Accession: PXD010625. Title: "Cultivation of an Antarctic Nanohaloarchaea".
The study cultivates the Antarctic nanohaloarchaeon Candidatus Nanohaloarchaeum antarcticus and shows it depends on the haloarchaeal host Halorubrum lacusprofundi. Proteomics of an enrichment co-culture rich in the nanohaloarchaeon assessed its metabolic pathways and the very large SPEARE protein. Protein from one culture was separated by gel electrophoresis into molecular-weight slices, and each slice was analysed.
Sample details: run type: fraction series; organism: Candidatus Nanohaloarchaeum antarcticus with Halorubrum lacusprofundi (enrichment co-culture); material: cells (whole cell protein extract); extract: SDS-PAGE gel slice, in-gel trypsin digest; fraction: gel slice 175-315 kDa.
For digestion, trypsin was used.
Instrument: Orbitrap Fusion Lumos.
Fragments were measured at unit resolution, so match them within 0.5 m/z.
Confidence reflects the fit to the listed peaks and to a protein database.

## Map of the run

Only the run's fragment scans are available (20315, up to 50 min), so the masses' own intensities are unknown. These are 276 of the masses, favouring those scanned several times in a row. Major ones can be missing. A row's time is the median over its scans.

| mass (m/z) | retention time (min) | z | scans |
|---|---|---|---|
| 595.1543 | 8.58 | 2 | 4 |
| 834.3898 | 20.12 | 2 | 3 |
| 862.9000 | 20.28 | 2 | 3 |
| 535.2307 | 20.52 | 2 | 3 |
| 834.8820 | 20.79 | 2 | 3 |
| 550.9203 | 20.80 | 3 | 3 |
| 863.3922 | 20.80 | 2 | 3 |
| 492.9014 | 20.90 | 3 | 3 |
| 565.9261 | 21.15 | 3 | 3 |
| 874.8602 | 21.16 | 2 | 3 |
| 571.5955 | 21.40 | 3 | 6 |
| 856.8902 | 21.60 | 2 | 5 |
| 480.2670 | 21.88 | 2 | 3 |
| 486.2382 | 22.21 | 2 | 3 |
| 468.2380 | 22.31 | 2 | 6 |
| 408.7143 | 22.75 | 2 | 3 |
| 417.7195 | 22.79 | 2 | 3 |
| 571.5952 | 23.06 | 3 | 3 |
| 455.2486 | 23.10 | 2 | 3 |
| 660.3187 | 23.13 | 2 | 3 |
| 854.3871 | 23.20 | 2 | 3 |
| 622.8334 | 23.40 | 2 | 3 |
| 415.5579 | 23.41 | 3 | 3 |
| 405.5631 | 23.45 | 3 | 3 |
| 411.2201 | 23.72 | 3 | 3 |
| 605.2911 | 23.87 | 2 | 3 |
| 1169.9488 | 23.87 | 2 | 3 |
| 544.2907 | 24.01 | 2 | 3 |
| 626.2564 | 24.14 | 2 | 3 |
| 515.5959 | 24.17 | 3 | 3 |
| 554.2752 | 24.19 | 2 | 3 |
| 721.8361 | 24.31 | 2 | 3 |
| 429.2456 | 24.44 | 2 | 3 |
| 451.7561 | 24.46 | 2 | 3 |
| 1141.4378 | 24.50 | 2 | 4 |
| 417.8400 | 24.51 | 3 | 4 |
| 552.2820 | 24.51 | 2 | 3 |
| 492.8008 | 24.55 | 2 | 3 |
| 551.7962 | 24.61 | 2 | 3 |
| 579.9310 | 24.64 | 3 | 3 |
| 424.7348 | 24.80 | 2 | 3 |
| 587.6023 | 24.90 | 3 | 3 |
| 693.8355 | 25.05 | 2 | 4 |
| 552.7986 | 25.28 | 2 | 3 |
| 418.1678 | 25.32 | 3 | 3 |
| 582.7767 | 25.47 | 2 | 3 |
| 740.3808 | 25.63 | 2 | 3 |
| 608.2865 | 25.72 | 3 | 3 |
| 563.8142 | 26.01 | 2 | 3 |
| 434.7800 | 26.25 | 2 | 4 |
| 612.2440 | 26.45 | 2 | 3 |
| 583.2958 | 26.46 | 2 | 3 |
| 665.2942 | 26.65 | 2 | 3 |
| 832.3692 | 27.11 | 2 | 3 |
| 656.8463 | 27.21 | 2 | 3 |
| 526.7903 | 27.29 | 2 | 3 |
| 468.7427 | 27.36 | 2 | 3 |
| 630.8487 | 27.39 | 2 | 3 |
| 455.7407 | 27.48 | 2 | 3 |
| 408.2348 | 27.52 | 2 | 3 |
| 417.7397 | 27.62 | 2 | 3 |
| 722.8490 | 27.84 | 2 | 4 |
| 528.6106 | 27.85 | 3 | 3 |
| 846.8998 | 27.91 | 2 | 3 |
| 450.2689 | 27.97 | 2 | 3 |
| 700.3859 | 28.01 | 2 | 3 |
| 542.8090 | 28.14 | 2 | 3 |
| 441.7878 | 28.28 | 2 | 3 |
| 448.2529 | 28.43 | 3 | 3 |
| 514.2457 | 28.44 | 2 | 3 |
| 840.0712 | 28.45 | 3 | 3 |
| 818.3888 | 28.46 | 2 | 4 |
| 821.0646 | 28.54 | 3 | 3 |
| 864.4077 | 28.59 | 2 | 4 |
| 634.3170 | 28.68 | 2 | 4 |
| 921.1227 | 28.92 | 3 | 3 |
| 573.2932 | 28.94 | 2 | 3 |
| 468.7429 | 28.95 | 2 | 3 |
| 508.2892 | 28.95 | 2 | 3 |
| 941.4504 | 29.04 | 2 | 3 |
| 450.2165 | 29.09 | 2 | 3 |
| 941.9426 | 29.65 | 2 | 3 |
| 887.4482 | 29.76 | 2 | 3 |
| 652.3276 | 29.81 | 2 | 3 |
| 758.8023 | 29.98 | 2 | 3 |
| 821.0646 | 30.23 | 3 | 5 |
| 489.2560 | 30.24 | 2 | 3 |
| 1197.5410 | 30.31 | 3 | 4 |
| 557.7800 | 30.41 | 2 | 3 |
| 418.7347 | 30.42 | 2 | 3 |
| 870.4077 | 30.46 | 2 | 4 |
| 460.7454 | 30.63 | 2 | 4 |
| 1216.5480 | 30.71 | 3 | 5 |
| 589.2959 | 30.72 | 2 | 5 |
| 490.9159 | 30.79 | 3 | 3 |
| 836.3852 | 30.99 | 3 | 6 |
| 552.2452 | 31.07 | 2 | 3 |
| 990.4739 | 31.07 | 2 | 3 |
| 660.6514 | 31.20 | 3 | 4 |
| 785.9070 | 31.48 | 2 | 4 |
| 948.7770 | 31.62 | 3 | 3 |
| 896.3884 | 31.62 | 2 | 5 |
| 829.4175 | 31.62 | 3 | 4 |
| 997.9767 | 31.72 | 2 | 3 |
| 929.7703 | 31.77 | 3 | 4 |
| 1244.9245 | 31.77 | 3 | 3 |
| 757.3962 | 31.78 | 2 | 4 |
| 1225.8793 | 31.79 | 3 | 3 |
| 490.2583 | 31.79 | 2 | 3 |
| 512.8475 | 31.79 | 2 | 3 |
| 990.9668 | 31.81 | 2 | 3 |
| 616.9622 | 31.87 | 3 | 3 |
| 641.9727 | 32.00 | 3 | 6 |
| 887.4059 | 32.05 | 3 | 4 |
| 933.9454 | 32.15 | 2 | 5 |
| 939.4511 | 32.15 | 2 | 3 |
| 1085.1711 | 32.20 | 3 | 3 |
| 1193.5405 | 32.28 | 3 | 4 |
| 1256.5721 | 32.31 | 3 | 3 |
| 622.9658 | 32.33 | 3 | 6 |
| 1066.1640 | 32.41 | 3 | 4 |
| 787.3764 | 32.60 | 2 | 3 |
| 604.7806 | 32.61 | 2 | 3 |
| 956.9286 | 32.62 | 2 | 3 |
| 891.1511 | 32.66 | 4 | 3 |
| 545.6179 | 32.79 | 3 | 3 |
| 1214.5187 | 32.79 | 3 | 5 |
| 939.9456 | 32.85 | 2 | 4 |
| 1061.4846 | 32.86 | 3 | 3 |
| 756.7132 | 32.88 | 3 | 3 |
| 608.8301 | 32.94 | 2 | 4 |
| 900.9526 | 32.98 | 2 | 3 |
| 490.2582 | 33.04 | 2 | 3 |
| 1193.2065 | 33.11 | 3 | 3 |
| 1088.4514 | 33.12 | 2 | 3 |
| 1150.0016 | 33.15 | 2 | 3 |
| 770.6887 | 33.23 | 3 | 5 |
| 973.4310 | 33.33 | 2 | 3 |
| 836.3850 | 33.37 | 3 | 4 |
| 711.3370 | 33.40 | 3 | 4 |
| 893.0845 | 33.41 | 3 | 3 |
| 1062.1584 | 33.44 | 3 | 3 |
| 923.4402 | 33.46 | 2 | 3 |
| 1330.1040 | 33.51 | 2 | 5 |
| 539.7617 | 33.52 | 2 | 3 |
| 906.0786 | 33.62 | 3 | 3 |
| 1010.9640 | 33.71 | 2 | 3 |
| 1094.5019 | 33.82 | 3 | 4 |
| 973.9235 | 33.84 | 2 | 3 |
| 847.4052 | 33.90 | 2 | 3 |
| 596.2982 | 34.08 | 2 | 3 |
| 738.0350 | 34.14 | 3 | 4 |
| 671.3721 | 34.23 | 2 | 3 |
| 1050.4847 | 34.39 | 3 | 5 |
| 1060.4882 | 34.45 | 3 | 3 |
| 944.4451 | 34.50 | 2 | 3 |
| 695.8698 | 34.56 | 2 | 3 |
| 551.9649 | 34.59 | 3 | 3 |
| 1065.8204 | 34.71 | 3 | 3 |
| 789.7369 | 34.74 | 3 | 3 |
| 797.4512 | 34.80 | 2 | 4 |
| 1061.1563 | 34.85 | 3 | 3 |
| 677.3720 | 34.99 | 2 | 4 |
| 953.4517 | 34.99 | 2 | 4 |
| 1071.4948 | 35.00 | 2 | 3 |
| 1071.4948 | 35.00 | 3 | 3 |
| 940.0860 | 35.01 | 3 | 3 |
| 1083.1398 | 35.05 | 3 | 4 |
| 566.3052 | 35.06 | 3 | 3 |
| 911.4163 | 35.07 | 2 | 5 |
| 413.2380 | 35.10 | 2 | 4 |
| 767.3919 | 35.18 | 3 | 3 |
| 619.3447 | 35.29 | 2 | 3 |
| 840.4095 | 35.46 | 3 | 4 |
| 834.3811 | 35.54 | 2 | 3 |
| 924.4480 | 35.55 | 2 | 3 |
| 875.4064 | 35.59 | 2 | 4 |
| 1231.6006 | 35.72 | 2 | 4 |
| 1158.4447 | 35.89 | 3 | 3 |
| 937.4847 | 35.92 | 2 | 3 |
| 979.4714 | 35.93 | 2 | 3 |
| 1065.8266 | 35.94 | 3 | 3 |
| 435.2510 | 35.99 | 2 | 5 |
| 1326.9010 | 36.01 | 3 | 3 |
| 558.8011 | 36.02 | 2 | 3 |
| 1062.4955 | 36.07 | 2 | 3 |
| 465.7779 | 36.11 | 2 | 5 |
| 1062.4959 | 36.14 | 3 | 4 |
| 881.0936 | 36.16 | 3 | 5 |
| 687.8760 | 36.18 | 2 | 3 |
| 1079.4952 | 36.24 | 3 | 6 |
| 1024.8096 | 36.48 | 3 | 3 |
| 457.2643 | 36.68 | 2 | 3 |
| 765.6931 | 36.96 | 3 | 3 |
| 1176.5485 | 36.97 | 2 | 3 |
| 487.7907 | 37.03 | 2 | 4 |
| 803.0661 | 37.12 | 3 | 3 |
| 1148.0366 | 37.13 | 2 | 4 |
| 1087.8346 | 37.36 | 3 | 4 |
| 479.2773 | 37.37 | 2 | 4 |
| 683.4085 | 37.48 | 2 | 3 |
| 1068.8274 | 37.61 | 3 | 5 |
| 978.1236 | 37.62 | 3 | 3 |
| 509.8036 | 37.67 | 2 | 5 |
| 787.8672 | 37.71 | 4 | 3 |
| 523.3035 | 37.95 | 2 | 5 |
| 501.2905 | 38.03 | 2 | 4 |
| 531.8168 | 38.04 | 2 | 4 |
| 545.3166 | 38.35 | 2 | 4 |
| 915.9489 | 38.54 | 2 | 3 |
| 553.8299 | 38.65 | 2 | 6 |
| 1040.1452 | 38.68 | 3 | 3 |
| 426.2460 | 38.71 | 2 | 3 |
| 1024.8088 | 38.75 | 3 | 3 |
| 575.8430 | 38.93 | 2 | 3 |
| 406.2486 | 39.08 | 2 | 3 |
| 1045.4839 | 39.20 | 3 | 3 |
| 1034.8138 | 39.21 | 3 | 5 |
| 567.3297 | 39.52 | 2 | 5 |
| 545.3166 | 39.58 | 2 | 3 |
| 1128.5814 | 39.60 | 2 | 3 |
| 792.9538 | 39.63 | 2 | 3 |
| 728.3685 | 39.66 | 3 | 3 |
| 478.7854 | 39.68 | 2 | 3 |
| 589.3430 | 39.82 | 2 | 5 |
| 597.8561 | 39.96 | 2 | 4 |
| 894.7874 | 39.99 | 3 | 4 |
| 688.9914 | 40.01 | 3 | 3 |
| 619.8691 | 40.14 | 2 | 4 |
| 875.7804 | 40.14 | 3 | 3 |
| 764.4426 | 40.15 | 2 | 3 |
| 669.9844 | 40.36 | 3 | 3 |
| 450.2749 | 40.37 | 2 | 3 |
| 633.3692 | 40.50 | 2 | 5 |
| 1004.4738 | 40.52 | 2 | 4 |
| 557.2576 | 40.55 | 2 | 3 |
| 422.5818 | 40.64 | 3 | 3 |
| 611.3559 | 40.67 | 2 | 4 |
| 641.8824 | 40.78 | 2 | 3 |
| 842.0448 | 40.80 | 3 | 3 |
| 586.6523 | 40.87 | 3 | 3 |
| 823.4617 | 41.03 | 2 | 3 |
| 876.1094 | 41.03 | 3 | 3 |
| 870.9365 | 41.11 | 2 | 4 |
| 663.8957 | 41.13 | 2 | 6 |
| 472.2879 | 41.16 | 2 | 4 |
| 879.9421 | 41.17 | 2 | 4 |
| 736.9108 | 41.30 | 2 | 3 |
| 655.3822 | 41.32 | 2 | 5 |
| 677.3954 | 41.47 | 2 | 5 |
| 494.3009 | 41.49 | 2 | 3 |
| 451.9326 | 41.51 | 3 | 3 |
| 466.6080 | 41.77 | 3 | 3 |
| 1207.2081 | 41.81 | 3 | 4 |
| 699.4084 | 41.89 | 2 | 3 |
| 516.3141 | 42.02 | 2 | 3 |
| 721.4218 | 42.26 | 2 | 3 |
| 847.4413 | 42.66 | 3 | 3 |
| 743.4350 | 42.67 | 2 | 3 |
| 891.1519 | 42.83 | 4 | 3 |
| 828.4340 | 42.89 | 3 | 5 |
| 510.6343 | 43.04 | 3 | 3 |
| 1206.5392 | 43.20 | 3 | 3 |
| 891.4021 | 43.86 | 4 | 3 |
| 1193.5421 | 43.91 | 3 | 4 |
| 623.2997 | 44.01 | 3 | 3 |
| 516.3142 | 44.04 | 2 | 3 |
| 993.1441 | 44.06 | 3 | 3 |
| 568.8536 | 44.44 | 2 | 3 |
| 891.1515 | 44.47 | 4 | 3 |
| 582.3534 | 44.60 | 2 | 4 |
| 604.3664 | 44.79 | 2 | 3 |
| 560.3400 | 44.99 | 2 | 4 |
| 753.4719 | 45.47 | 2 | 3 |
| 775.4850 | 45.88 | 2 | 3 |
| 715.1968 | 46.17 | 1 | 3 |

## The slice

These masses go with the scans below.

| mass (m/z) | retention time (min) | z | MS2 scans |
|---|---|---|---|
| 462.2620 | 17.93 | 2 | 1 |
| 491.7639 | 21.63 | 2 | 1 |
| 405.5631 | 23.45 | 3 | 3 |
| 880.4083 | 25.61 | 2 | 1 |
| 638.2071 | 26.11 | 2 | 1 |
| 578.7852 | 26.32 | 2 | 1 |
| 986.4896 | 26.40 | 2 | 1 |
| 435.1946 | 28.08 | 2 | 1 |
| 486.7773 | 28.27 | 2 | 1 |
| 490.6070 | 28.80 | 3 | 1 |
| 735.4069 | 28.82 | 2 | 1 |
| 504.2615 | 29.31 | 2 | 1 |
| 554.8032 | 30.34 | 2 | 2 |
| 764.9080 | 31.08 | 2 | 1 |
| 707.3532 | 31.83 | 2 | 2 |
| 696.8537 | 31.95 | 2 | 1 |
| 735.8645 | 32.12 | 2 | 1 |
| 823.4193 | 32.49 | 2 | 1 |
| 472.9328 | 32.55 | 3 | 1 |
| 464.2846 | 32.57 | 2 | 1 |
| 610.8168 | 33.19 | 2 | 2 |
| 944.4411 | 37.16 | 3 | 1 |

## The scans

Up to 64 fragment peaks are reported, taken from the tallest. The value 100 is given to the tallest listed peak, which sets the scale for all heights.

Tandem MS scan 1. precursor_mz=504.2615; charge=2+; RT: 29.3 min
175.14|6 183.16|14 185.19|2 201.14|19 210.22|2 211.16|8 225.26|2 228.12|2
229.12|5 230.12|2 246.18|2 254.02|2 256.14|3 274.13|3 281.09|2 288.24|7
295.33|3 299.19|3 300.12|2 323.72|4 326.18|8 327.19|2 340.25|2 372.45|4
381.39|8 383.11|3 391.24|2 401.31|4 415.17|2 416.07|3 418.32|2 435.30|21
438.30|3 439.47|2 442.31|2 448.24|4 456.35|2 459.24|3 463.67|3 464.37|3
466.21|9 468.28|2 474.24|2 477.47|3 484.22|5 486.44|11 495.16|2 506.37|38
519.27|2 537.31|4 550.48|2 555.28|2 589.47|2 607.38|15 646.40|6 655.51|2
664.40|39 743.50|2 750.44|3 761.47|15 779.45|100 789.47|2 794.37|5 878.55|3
Assignment: EVDGTAFIR
Conf.: 0.99
Peaks accounted for:
* 779.45 = y7
* 664.40 = y6
* 506.37 = y4
* 435.30 = y3
* 201.14 = a2
* 607.38 = y5
* 761.47 = y7-H2O
* 381.39 = y7-H2O++
* 211.16 = b2-H2O
* 326.18 = b3-H2O
* 288.24 = y2
* 646.40 = y6-H2O
* 175.14 = y1
* 229.12 = b2
* 484.22 = b5-H2O
* 401.31 = b4
* 878.55 = y8
* 383.11 = b4-H2O
* 474.24 = a5
* 555.28 = b6-H2O

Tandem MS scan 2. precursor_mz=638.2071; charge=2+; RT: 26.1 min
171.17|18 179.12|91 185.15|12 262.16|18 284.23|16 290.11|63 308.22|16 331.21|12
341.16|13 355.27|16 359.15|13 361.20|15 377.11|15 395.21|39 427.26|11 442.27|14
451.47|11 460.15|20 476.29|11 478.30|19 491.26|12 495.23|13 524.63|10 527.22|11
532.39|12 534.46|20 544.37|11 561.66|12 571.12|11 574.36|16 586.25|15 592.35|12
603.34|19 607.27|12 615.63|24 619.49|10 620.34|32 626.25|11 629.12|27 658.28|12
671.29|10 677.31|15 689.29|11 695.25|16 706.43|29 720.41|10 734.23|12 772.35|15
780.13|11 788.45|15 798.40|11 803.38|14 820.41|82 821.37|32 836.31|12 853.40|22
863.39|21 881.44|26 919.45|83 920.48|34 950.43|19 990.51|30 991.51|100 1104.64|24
Assignment: TC[+57.0215]ESC[+57.0215]GWSEC[+57.0215]
Conf.: 0.90
Peaks accounted for:
* 179.12 = y1
* 290.11 = y2-H2O
* 395.21 = y3
* 881.44 = b7
* 853.40 = a7
* 863.39 = b7-H2O
* 460.15 = b4-H2O
* 950.43 = b8-H2O
* 478.30 = b4
* 262.16 = b2
* 308.22 = y2
* 695.25 = b6
* 677.31 = b6-H2O
* 798.40 = y6

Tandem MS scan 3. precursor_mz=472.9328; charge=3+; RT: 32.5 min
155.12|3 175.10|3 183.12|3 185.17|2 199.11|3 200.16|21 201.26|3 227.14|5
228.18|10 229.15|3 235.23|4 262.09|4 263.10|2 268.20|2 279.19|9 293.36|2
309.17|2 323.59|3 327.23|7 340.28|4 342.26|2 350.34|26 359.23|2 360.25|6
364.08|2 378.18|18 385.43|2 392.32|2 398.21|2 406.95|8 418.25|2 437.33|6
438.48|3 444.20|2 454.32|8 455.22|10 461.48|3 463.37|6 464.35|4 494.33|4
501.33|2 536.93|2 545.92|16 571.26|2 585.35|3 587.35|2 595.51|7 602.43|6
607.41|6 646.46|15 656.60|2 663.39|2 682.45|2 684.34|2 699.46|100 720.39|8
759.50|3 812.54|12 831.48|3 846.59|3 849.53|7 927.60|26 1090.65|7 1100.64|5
Assignment: NLVYDIPEIGKR
Conf.: 0.99
Peaks accounted for:
* 699.46 = y6
* 927.60 = y8
* 350.34 = y6++
* 200.16 = a2
* 545.92 = y9++
* 812.54 = y7
* 455.22 = y8-H2O++ or y4-H2O
* 228.18 = b2
* 406.95 = y7++
* 595.51 = y10++
* 327.23 = b3
* 1090.65 = y9
* 602.43 = y5
* 360.25 = y3
* 175.10 = y1
* 585.35 = y5-NH3
* 342.26 = y3-H2O
* 682.45 = y6-NH3

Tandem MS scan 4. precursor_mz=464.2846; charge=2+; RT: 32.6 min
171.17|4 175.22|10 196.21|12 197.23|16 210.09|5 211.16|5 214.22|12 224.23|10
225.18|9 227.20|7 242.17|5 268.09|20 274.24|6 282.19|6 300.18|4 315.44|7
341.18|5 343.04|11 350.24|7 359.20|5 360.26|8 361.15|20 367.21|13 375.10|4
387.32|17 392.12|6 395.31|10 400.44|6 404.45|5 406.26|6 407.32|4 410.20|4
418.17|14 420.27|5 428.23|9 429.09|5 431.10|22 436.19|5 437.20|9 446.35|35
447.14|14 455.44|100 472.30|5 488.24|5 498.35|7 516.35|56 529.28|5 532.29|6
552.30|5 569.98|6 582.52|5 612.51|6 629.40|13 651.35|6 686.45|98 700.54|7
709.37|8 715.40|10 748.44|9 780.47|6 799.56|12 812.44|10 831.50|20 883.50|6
Assignment: QLGIELVR
Conf.: 0.99
Peaks accounted for:
* 455.44 = prec-H2O++
* 686.45 = y6
* 516.35 = y4
* 387.32 = y3
* 629.40 = y5
* 214.22 = a2
* 799.56 = y7
* 175.22 = y1
* 395.31 = b4-NH3
* 224.23 = b2-H2O
* 498.35 = y4-H2O
* 400.44 = y7++
* 274.24 = y2
* 282.19 = b3-NH3
* 612.51 = y5-NH3
* 242.17 = b2

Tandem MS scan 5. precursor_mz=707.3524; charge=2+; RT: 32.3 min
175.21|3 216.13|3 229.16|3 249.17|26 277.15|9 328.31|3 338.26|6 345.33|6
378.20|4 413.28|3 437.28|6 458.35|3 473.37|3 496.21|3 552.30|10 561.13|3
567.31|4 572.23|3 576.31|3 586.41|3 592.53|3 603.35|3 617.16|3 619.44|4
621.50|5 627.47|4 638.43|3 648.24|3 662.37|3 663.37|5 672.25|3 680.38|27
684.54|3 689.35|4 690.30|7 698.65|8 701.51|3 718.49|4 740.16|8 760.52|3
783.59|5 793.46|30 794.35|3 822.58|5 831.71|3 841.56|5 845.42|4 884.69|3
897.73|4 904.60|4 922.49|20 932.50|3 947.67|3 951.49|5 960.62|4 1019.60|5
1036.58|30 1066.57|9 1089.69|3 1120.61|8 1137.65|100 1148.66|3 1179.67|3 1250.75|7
Assignment: YITNEIQDVYR
Conf.: 0.99
Peaks accounted for:
* 1137.65 = y9
* 793.46 = y6
* 1036.58 = y8
* 680.38 = y5
* 249.17 = a2
* 922.49 = y7
* 552.30 = y4
* 277.15 = b2
* 1120.61 = y9-NH3
* 698.65 = prec-H2O++
* 1250.75 = y10
* 437.28 = y3
* 338.26 = y2
* 663.37 = y5-NH3
* 1019.60 = y8-NH3
* 845.42 = b7-NH3
* 378.20 = b3
* 603.35 = b5-H2O
* 794.35 = y6 13C
* 175.21 = y1
* 662.37 = y5-H2O

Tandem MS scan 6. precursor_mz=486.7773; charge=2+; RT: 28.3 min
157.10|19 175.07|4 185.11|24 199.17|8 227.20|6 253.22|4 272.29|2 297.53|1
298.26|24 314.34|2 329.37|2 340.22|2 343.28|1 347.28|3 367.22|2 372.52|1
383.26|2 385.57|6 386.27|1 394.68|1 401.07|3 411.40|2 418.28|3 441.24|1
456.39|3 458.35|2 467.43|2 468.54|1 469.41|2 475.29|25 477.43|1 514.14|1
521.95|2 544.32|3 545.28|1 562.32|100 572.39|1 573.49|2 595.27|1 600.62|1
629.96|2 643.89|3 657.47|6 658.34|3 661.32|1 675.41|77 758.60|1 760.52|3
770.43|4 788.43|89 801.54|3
Assignment: AILLSGAGDR
Conf.: 0.99
Peaks accounted for:
* 562.32 = y6
* 788.43 = y8
* 675.41 = y7
* 475.29 = y5
* 185.11 = b2
* 298.26 = b3
* 157.10 = a2 or y1-H2O
* 657.47 = y7-H2O
* 770.43 = y8-H2O
* 175.07 = y1
* 418.28 = y4
* 347.28 = y3
* 544.32 = y6-H2O
* 272.29 = y2-H2O
* 458.35 = y5-NH3

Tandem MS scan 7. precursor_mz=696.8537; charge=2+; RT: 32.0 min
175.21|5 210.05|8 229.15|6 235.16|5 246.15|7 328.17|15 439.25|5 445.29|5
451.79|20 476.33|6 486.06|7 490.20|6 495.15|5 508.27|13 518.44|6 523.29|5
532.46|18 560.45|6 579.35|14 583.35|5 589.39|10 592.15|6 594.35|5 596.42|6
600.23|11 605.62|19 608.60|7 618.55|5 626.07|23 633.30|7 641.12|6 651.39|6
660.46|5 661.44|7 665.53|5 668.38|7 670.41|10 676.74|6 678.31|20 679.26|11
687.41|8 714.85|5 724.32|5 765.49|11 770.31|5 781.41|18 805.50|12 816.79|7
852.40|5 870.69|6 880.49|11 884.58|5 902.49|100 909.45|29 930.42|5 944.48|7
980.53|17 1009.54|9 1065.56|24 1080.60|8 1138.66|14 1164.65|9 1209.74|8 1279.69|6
Assignment: LDVYPSEISVDR
Conf.: 0.95
Peaks accounted for:
* 902.49 = y8
* 1065.56 = y9
* 451.79 = y8++
* 328.17 = b3
* 805.50 = y7
* 589.39 = y5
* 1164.65 = y10
* 229.15 = b2
* 1279.69 = y11
* 476.33 = y4
* 560.45 = a5
* 175.21 = y1
* 884.58 = y8-H2O

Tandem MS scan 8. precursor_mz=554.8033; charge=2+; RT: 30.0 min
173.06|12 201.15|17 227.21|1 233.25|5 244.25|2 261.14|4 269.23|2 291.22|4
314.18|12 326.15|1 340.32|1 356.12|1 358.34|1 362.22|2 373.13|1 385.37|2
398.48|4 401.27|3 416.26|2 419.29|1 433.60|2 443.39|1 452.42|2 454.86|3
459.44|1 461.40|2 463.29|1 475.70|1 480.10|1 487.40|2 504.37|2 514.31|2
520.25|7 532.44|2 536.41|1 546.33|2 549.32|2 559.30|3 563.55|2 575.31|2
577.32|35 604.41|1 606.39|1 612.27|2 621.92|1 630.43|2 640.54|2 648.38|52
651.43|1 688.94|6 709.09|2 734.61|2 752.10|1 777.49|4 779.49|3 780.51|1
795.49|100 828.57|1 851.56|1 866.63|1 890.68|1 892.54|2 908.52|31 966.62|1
Assignment: SLIFAGGTASGK
Conf.: 0.99
Peaks accounted for:
* 795.49 = y9
* 648.38 = y8
* 577.32 = y7
* 908.52 = y10
* 201.15 = b2
* 173.06 = a2
* 314.18 = b3
* 520.25 = y6
* 777.49 = y9-H2O
* 291.22 = y3
* 398.48 = y9++
* 454.86 = y10++
* 559.30 = y7-H2O
* 630.43 = y8-H2O
* 362.22 = y4

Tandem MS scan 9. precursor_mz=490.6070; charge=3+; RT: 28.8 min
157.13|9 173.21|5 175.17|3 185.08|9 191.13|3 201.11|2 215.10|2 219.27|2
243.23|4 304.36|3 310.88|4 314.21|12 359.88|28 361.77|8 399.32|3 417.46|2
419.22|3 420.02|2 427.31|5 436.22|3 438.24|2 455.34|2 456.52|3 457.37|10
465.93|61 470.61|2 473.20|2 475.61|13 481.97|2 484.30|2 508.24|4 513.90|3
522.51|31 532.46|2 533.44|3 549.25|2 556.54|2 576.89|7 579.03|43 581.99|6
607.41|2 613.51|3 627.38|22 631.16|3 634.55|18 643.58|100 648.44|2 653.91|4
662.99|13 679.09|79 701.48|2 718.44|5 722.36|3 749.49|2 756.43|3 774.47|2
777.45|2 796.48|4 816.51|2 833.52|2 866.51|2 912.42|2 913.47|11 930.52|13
Assignment: LAELIPDATTNRR
Conf.: 0.99
Peaks accounted for:
* 643.58 = y11++
* 679.09 = y12++
* 465.93 = y8++
* 579.03 = y10++
* 522.51 = y9++
* 359.88 = y6++
* 634.55 = y11-H2O++
* 930.52 = y8
* 314.21 = b3
* 913.47 = y8-NH3
* 185.08 = b2
* 157.13 = a2 or y1-H2O
* 718.44 = y6
* 399.32 = a4
* 175.17 = y1
* 648.44 = b12++
* 833.52 = y7
* 417.46 = y7++

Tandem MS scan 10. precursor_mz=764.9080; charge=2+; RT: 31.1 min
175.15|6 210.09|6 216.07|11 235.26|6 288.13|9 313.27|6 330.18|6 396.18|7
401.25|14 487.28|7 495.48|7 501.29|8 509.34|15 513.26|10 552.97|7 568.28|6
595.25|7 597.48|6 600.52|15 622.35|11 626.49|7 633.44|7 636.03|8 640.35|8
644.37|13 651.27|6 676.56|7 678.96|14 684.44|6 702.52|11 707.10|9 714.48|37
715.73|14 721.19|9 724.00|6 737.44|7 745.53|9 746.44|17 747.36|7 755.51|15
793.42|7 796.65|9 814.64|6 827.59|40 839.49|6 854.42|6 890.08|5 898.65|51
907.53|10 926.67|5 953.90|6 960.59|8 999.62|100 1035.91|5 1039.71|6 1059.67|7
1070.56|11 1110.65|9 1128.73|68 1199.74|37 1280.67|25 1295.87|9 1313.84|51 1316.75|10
Assignment: SQNAETALNVNVIR
Conf.: 0.99
Peaks accounted for:
* 999.62 = y9
* 1128.73 = y10
* 1313.84 = y12
* 898.65 = y8
* 827.59 = y7
* 714.48 = y6
* 1199.74 = y11
* 600.52 = y5 or y11++
* 401.25 = b4
* 702.52 = b7
* 216.07 = b2
* 513.26 = b5-NH3
* 1110.65 = y10-H2O
* 1295.87 = y12-H2O
* 288.13 = y2
* 501.29 = y4
* 684.44 = b7-H2O
* 330.18 = b3
* 175.15 = y1
* 313.27 = b3-NH3

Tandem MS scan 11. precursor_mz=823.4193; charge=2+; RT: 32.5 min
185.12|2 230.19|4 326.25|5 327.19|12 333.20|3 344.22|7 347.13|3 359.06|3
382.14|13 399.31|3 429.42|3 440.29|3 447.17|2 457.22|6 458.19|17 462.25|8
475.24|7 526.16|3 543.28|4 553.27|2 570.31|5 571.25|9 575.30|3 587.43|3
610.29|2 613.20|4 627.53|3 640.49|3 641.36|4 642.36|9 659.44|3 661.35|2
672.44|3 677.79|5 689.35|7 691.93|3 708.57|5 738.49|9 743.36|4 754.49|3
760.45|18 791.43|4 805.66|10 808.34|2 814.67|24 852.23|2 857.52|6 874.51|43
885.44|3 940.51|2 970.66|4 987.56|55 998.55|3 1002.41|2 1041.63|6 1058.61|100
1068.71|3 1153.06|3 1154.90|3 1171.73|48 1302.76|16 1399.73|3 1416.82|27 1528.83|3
Assignment: QTNMLALNANIEASR
Conf.: 0.99
Peaks accounted for:
* 1058.61 = y10
* 987.56 = y9
* 1171.73 = y11
* 874.51 = y8
* 1416.82 = y13
* 814.67 = prec-H2O++
* 760.45 = y7
* 458.19 = b4-NH3
* 1302.76 = y12
* 327.19 = b3-NH3
* 571.25 = b5-NH3
* 642.36 = b6-NH3
* 462.25 = y4
* 689.35 = y6
* 344.22 = b3
* 475.24 = b4
* 857.52 = y8-NH3
* 457.22 = b4-H2O
* 1041.63 = y10-NH3
* 326.25 = b3-H2O
* 570.31 = b5-H2O
* 641.36 = b6-H2O
* 230.19 = b2
* 743.36 = y7-NH3
* 333.20 = y3
* 575.30 = y5
* 754.49 = b7-H2O
* 672.44 = y6-NH3
* 659.44 = b6
* 1399.73 = y13-NH3
* 940.51 = b9-NH3
* 447.17 = a4

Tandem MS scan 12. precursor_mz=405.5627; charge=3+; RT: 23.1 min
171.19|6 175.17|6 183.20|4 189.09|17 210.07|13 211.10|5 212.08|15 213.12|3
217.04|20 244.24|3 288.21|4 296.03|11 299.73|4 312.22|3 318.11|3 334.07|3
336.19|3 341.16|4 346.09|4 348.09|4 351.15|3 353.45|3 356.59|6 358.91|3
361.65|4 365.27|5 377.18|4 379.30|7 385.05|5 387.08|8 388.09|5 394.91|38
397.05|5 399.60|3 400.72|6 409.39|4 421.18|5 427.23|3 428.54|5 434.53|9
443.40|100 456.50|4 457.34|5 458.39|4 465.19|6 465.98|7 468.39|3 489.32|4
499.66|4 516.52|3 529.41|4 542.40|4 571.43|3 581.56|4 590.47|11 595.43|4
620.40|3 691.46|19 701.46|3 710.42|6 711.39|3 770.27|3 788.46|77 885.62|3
Assignment: SELPPTTSVKR
Conf.: 0.98
Peaks accounted for:
* 443.40 = y8++
* 788.46 = y7
* 394.91 = y7++
* 217.04 = b2
* 691.46 = y6
* 189.09 = a2
* 296.03 = y5++ or y8+++
* 590.47 = y5
* 434.53 = y8-H2O++
* 175.17 = y1
* 489.32 = y4
* 885.62 = y8
* 427.23 = b4
* 312.22 = b3-H2O

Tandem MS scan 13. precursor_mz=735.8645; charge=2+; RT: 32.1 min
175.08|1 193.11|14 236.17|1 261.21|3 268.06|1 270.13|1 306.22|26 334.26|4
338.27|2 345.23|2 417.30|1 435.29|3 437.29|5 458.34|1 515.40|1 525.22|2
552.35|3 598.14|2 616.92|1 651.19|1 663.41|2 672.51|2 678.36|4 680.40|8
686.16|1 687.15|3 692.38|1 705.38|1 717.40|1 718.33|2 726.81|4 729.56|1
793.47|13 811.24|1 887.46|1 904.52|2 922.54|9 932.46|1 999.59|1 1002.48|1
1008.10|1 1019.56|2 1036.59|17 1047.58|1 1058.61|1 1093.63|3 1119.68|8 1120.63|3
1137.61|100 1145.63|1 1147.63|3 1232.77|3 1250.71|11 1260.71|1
Against scan 5, the neutral mass is about 57.02 Da heavier. Recurring here: scan 5's y3, y4, y5, y6, y7, y8, y9 and y10. Shifted by that mass: that scan's b2 to 334.26, b3 to 435.29.
Assignment: [+57.0215]-YITNEIQDVYR
Conf.: 0.80
Peaks accounted for:
* 1137.61 = y9
* 306.22 = a2
* 1036.59 = y8
* 193.11 = a1
* 793.47 = y6
* 1250.71 = y10
* 922.54 = y7
* 680.40 = y5
* 1119.68 = y9-H2O
* 437.29 = y3
* 678.36 = b5
* 726.81 = prec-H2O++
* 334.26 = b2
* 435.29 = b3
* 552.35 = y4
* 1232.77 = y10-H2O
* 1019.56 = y8-NH3
* 338.27 = y2

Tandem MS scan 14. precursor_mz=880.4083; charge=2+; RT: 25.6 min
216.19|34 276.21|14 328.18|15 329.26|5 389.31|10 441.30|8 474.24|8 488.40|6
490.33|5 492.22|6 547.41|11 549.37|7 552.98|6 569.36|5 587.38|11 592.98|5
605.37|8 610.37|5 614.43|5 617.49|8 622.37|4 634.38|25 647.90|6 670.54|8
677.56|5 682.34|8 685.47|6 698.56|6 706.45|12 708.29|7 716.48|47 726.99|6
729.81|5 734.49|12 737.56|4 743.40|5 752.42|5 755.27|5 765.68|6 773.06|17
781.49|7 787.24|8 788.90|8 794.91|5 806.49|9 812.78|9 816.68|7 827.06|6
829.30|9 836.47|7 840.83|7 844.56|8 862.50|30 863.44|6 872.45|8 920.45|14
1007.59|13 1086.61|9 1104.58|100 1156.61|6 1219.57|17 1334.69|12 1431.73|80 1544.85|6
Assignment: SQLPDDPSGGTGVGTDTR
Conf.: 0.99
Peaks accounted for:
* 1104.58 = y12
* 1431.73 = y15
* 716.48 = y15++
* 216.19 = b2
* 773.06 = y16++
* 1219.57 = y13
* 276.21 = y2
* 920.45 = y10
* 1007.59 = y11
* 1334.69 = y14
* 1086.61 = y12-H2O
* 806.49 = y8
* 474.24 = y4-H2O
* 549.37 = y5
* 1544.85 = y16
* 552.98 = y12++
* 492.22 = y4
* 329.26 = b3
* 610.37 = y13++

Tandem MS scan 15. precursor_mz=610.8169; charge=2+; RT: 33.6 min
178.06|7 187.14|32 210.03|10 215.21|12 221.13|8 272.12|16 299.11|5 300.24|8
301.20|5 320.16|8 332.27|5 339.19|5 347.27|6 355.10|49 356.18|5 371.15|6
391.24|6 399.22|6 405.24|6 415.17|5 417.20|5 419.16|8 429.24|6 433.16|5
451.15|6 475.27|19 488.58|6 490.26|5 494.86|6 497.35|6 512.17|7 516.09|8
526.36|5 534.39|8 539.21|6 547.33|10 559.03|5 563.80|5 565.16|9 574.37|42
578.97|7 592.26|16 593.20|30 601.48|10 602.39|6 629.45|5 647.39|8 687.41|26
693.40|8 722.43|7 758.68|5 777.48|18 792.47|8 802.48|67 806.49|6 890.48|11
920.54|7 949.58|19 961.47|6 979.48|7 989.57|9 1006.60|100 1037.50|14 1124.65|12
Assignment: DVGFDIVQTAR
Conf.: 0.99
Peaks accounted for:
* 1006.60 = y9
* 802.48 = y7
* 574.37 = y5
* 187.14 = a2
* 687.41 = y6
* 949.58 = y8
* 475.27 = y4
* 272.12 = b3
* 215.21 = b2
* 989.57 = y9-NH3
* 534.39 = b5
* 419.16 = b4
* 647.39 = b6
* 347.27 = y3
* 391.24 = a4
* 629.45 = b6-H2O

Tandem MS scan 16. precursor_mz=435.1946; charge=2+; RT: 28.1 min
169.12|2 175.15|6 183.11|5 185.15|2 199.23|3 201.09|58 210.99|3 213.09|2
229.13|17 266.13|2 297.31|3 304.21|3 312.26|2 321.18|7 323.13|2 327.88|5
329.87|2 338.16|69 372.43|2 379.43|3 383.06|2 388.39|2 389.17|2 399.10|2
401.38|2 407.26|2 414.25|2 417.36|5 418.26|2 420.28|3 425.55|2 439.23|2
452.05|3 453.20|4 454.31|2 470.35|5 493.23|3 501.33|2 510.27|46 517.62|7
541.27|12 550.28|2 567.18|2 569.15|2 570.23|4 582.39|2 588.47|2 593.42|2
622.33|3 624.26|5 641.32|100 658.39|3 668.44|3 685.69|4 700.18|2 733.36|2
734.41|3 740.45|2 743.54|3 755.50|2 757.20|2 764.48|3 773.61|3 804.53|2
Assignment: DLMGDYR
Conf.: 0.98
Peaks accounted for:
* 641.32 = y5
* 338.16 = y2
* 201.09 = a2
* 510.27 = y4
* 229.13 = b2
* 175.15 = y1
* 624.26 = y5-NH3
* 453.20 = y3
* 493.23 = y4-NH3
* 389.17 = a4
* 399.10 = b4-H2O

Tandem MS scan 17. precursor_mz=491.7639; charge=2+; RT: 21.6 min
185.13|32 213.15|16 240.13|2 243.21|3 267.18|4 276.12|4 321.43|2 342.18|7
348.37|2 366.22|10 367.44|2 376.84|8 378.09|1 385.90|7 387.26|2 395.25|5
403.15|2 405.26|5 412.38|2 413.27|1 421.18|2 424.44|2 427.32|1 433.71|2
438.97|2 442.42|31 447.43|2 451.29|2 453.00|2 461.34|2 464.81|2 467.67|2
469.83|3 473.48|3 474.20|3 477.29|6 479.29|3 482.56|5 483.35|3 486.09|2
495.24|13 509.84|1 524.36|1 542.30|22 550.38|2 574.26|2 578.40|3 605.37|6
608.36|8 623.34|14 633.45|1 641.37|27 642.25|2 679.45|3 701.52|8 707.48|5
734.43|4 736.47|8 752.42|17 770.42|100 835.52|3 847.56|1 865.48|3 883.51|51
Assignment: VLEVHEKE
Conf.: 0.99
Peaks accounted for:
* 770.42 = y6
* 883.51 = y7
* 185.13 = a2
* 442.42 = y7++
* 641.37 = y5
* 542.30 = y4
* 752.42 = y6-H2O
* 213.15 = b2
* 623.34 = y5-H2O
* 376.84 = y6-H2O++
* 342.18 = b3
* 385.90 = y6++
* 405.26 = y3
* 707.48 = b6
* 276.12 = y2
* 835.52 = b7
* 578.40 = b5
* 679.45 = a6
* 865.48 = y7-H2O
* 642.25 = y5 13C
* 387.26 = y3-H2O
* 550.38 = a5

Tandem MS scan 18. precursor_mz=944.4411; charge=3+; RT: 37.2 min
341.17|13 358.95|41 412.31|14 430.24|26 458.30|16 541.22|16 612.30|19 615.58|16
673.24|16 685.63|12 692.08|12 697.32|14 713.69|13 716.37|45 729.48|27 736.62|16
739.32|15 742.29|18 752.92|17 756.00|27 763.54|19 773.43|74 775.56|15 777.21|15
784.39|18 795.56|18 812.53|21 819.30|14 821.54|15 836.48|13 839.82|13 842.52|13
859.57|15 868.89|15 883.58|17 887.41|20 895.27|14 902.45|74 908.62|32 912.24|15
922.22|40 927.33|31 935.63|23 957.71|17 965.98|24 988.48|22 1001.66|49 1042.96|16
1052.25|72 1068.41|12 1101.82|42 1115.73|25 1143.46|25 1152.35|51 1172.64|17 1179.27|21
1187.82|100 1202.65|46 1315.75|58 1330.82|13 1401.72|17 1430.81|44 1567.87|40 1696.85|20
Assignment: AGDDVATVTASFEHDLSNVEGPAGTTNR
Conf.: 0.99
Peaks accounted for:
* 1187.82 = y23++
* 902.45 = y9
* 773.43 = y8
* 1052.25 = y20++
* 1315.75 = y13
* 1152.35 = y22++
* 1001.66 = y10 or y19++
* 1202.65 = y12
* 716.37 = y7
* 1430.81 = y14
* 1101.82 = y21++
* 358.95 = y7++ or b4
* 1567.87 = y15
* 922.22 = y17++
* 729.48 = b8
* 430.24 = a5
* 1115.73 = y11
* 988.48 = b11
* 812.53 = b9-H2O
* 1696.85 = y16
* 612.30 = b7-H2O
* 784.39 = y15++
* 883.58 = b10-H2O
* 1401.72 = b14
* 458.30 = b5
* 615.58 = y17+++
* 775.56 = y15-H2O++
* 341.17 = b4-H2O

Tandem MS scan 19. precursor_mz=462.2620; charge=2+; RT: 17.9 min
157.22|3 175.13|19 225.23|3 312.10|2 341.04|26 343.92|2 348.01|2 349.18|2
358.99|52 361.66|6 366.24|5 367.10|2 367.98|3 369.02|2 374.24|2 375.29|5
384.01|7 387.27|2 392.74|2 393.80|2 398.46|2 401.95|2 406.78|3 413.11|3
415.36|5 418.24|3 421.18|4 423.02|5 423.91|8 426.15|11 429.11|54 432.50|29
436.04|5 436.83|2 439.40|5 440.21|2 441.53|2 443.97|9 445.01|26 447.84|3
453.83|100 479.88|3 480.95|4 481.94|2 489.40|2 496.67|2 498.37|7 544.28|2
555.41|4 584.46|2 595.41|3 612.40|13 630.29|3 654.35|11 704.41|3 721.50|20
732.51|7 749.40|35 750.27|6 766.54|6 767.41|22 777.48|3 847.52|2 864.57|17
Assignment: RLVENHR
Conf.: 0.99
Peaks accounted for:
* 749.40 = b6
* 767.41 = y6
* 721.50 = a6
* 175.13 = y1
* 612.40 = b5
* 426.15 = y3
* 654.35 = y5
* 498.37 = b4
* 750.27 = b6 13C
* 555.41 = y4
* 595.41 = b5-NH3
* 312.10 = y2

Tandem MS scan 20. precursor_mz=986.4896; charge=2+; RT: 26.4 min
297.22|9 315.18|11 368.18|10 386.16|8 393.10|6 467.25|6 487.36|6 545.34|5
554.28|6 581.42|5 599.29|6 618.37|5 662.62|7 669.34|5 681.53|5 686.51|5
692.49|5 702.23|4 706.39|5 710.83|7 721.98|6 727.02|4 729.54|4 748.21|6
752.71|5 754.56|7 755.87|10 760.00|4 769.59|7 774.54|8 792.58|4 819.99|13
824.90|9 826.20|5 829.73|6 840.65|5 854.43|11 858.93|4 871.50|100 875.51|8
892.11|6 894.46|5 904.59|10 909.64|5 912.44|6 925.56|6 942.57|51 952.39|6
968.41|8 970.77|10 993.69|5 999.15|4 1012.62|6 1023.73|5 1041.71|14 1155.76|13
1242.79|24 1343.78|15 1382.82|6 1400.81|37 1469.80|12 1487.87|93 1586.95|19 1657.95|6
Assignment: EGQAVSGTSNVAPGTEVNVR
Conf.: 0.99
Peaks accounted for:
* 871.50 = y8
* 1487.87 = y15
* 942.57 = y9
* 1400.81 = y14
* 1242.79 = y12
* 1586.95 = y16
* 1343.78 = y13
* 1041.71 = y10
* 1155.76 = y11
* 1469.80 = y15-H2O
* 315.18 = b3
* 368.18 = b4-H2O
* 297.22 = b3-H2O
* 774.54 = y7
* 386.16 = b4
* 1382.82 = y14-H2O
* 925.56 = y9-NH3
* 829.73 = y17++
* 554.28 = b6-H2O
* 487.36 = y4
* 1657.95 = y17
* 1012.62 = b11-H2O
* 467.25 = b5-H2O
* 1023.73 = y10-H2O

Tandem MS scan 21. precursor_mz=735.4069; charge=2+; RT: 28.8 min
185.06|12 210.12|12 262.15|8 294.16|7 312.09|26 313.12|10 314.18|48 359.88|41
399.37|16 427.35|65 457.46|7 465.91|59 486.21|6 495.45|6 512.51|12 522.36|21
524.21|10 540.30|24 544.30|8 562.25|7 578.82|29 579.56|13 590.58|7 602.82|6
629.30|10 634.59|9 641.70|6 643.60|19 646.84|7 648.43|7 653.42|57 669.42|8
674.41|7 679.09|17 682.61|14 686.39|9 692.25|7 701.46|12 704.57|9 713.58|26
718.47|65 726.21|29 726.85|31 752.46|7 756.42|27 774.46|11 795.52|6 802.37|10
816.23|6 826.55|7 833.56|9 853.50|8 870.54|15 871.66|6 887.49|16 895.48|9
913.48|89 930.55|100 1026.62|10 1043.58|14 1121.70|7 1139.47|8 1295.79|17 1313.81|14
Same neutral mass as scan 9, in a different charge state and at about the same time. Shared peaks include scan 9's y6, y6++, y7, y8, y8++, y10++, y11++ and y12++.
Assignment: LAELIPDATTNRR
Conf.: 0.99
Peaks accounted for:
* 930.55 = y8
* 913.48 = y8-NH3
* 718.47 = y6
* 427.35 = b4
* 465.91 = y8++
* 314.18 = b3
* 359.88 = y6++
* 726.85 = prec-H2O++
* 578.82 = y10++
* 540.30 = b5
* 522.36 = b5-H2O
* 643.60 = y11++
* 1295.79 = b12
* 679.09 = y12++
* 399.37 = a4
* 1043.58 = y9
* 185.06 = b2
* 701.46 = y6-NH3
* 1026.62 = y9-NH3
* 634.59 = y11-H2O++
* 833.56 = y7
* 752.46 = b7
* 648.43 = b12++
* 1121.70 = b11-H2O
* 795.52 = a8

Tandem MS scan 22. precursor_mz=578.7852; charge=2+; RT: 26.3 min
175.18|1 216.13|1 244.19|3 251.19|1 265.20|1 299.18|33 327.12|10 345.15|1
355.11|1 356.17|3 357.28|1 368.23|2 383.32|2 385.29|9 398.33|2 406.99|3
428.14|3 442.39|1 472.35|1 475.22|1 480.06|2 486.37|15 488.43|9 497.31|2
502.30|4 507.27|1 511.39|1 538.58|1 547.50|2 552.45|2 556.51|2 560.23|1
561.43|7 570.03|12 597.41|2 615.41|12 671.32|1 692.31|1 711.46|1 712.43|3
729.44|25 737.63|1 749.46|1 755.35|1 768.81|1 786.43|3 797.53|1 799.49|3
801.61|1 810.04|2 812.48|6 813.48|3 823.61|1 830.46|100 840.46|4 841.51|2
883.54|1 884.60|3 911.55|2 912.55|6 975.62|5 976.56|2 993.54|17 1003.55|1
Assignment: YYTNETPLR
Conf.: 0.99
Peaks accounted for:
* 830.46 = y7
* 299.18 = a2
* 729.44 = y6
* 993.54 = y8
* 486.37 = y4
* 570.03 = prec-H2O++
* 615.41 = y5
* 327.12 = b2
* 385.29 = y3
* 488.43 = y8-H2O++
* 812.48 = y7-H2O
* 975.62 = y8-H2O
* 428.14 = b3
* 712.43 = y6-NH3
* 368.23 = y3-NH3

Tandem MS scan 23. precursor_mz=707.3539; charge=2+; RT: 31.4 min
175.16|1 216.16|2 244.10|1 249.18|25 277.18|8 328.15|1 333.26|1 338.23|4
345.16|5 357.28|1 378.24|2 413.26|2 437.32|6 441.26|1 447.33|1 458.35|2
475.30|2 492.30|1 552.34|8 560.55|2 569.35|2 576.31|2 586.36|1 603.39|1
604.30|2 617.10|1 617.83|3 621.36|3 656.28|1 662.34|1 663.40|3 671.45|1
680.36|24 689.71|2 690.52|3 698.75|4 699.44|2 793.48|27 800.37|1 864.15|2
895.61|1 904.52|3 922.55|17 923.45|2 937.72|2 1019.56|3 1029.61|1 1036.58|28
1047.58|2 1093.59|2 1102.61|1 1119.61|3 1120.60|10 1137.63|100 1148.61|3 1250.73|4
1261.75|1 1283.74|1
Same precursor as scan 5. The peaks in common include scan 5's y3, y4, y5, y6, y7, y8, y9 and y10.
Assignment: YITNEIQDVYR
Conf.: 0.99
Peaks accounted for:
* 1137.63 = y9
* 1036.58 = y8
* 793.48 = y6
* 249.18 = a2
* 680.36 = y5
* 922.55 = y7
* 1120.60 = y9-NH3
* 277.18 = b2
* 552.34 = y4
* 437.32 = y3
* 1250.73 = y10
* 338.23 = y2
* 621.36 = b5
* 904.52 = y7-H2O
* 1119.61 = y9-H2O
* 1019.56 = y8-NH3
* 663.40 = y5-NH3
* 604.30 = b5-NH3
* 378.24 = b3
* 923.45 = y7 13C
* 175.16 = y1

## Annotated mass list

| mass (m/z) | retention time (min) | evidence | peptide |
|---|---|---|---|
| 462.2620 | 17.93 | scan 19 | RLVENHR |
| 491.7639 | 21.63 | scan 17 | VLEVHEKE |
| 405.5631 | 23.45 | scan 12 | SELPPTTSVKR |
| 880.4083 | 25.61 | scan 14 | SQLPDDPSGGTGVGTDTR |
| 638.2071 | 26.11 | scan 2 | TC[+57.0215]ESC[+57.0215]GWSEC[+57.0215] |
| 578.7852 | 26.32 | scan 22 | YYTNETPLR |
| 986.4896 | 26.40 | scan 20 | EGQAVSGTSNVAPGTEVNVR |
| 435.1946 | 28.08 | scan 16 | DLMGDYR |
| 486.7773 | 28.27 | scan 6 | AILLSGAGDR |
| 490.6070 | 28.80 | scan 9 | LAELIPDATTNRR |
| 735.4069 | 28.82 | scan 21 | LAELIPDATTNRR |
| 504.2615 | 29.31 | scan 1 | EVDGTAFIR |
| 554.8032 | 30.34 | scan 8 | SLIFAGGTASGK |
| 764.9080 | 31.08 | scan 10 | SQNAETALNVNVIR |
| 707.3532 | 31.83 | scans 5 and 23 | YITNEIQDVYR |
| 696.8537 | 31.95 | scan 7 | LDVYPSEISVDR |
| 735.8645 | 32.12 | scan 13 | [+57.0215]-YITNEIQDVYR (uncertain) |
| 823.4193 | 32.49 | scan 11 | QTNMLALNANIEASR |
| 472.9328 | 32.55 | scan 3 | NLVYDIPEIGKR |
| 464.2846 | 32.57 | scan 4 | QLGIELVR |
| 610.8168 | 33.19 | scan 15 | DVGFDIVQTAR |
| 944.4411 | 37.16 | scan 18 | AGDDVATVTASFEHDLSNVEGPAGTTNR |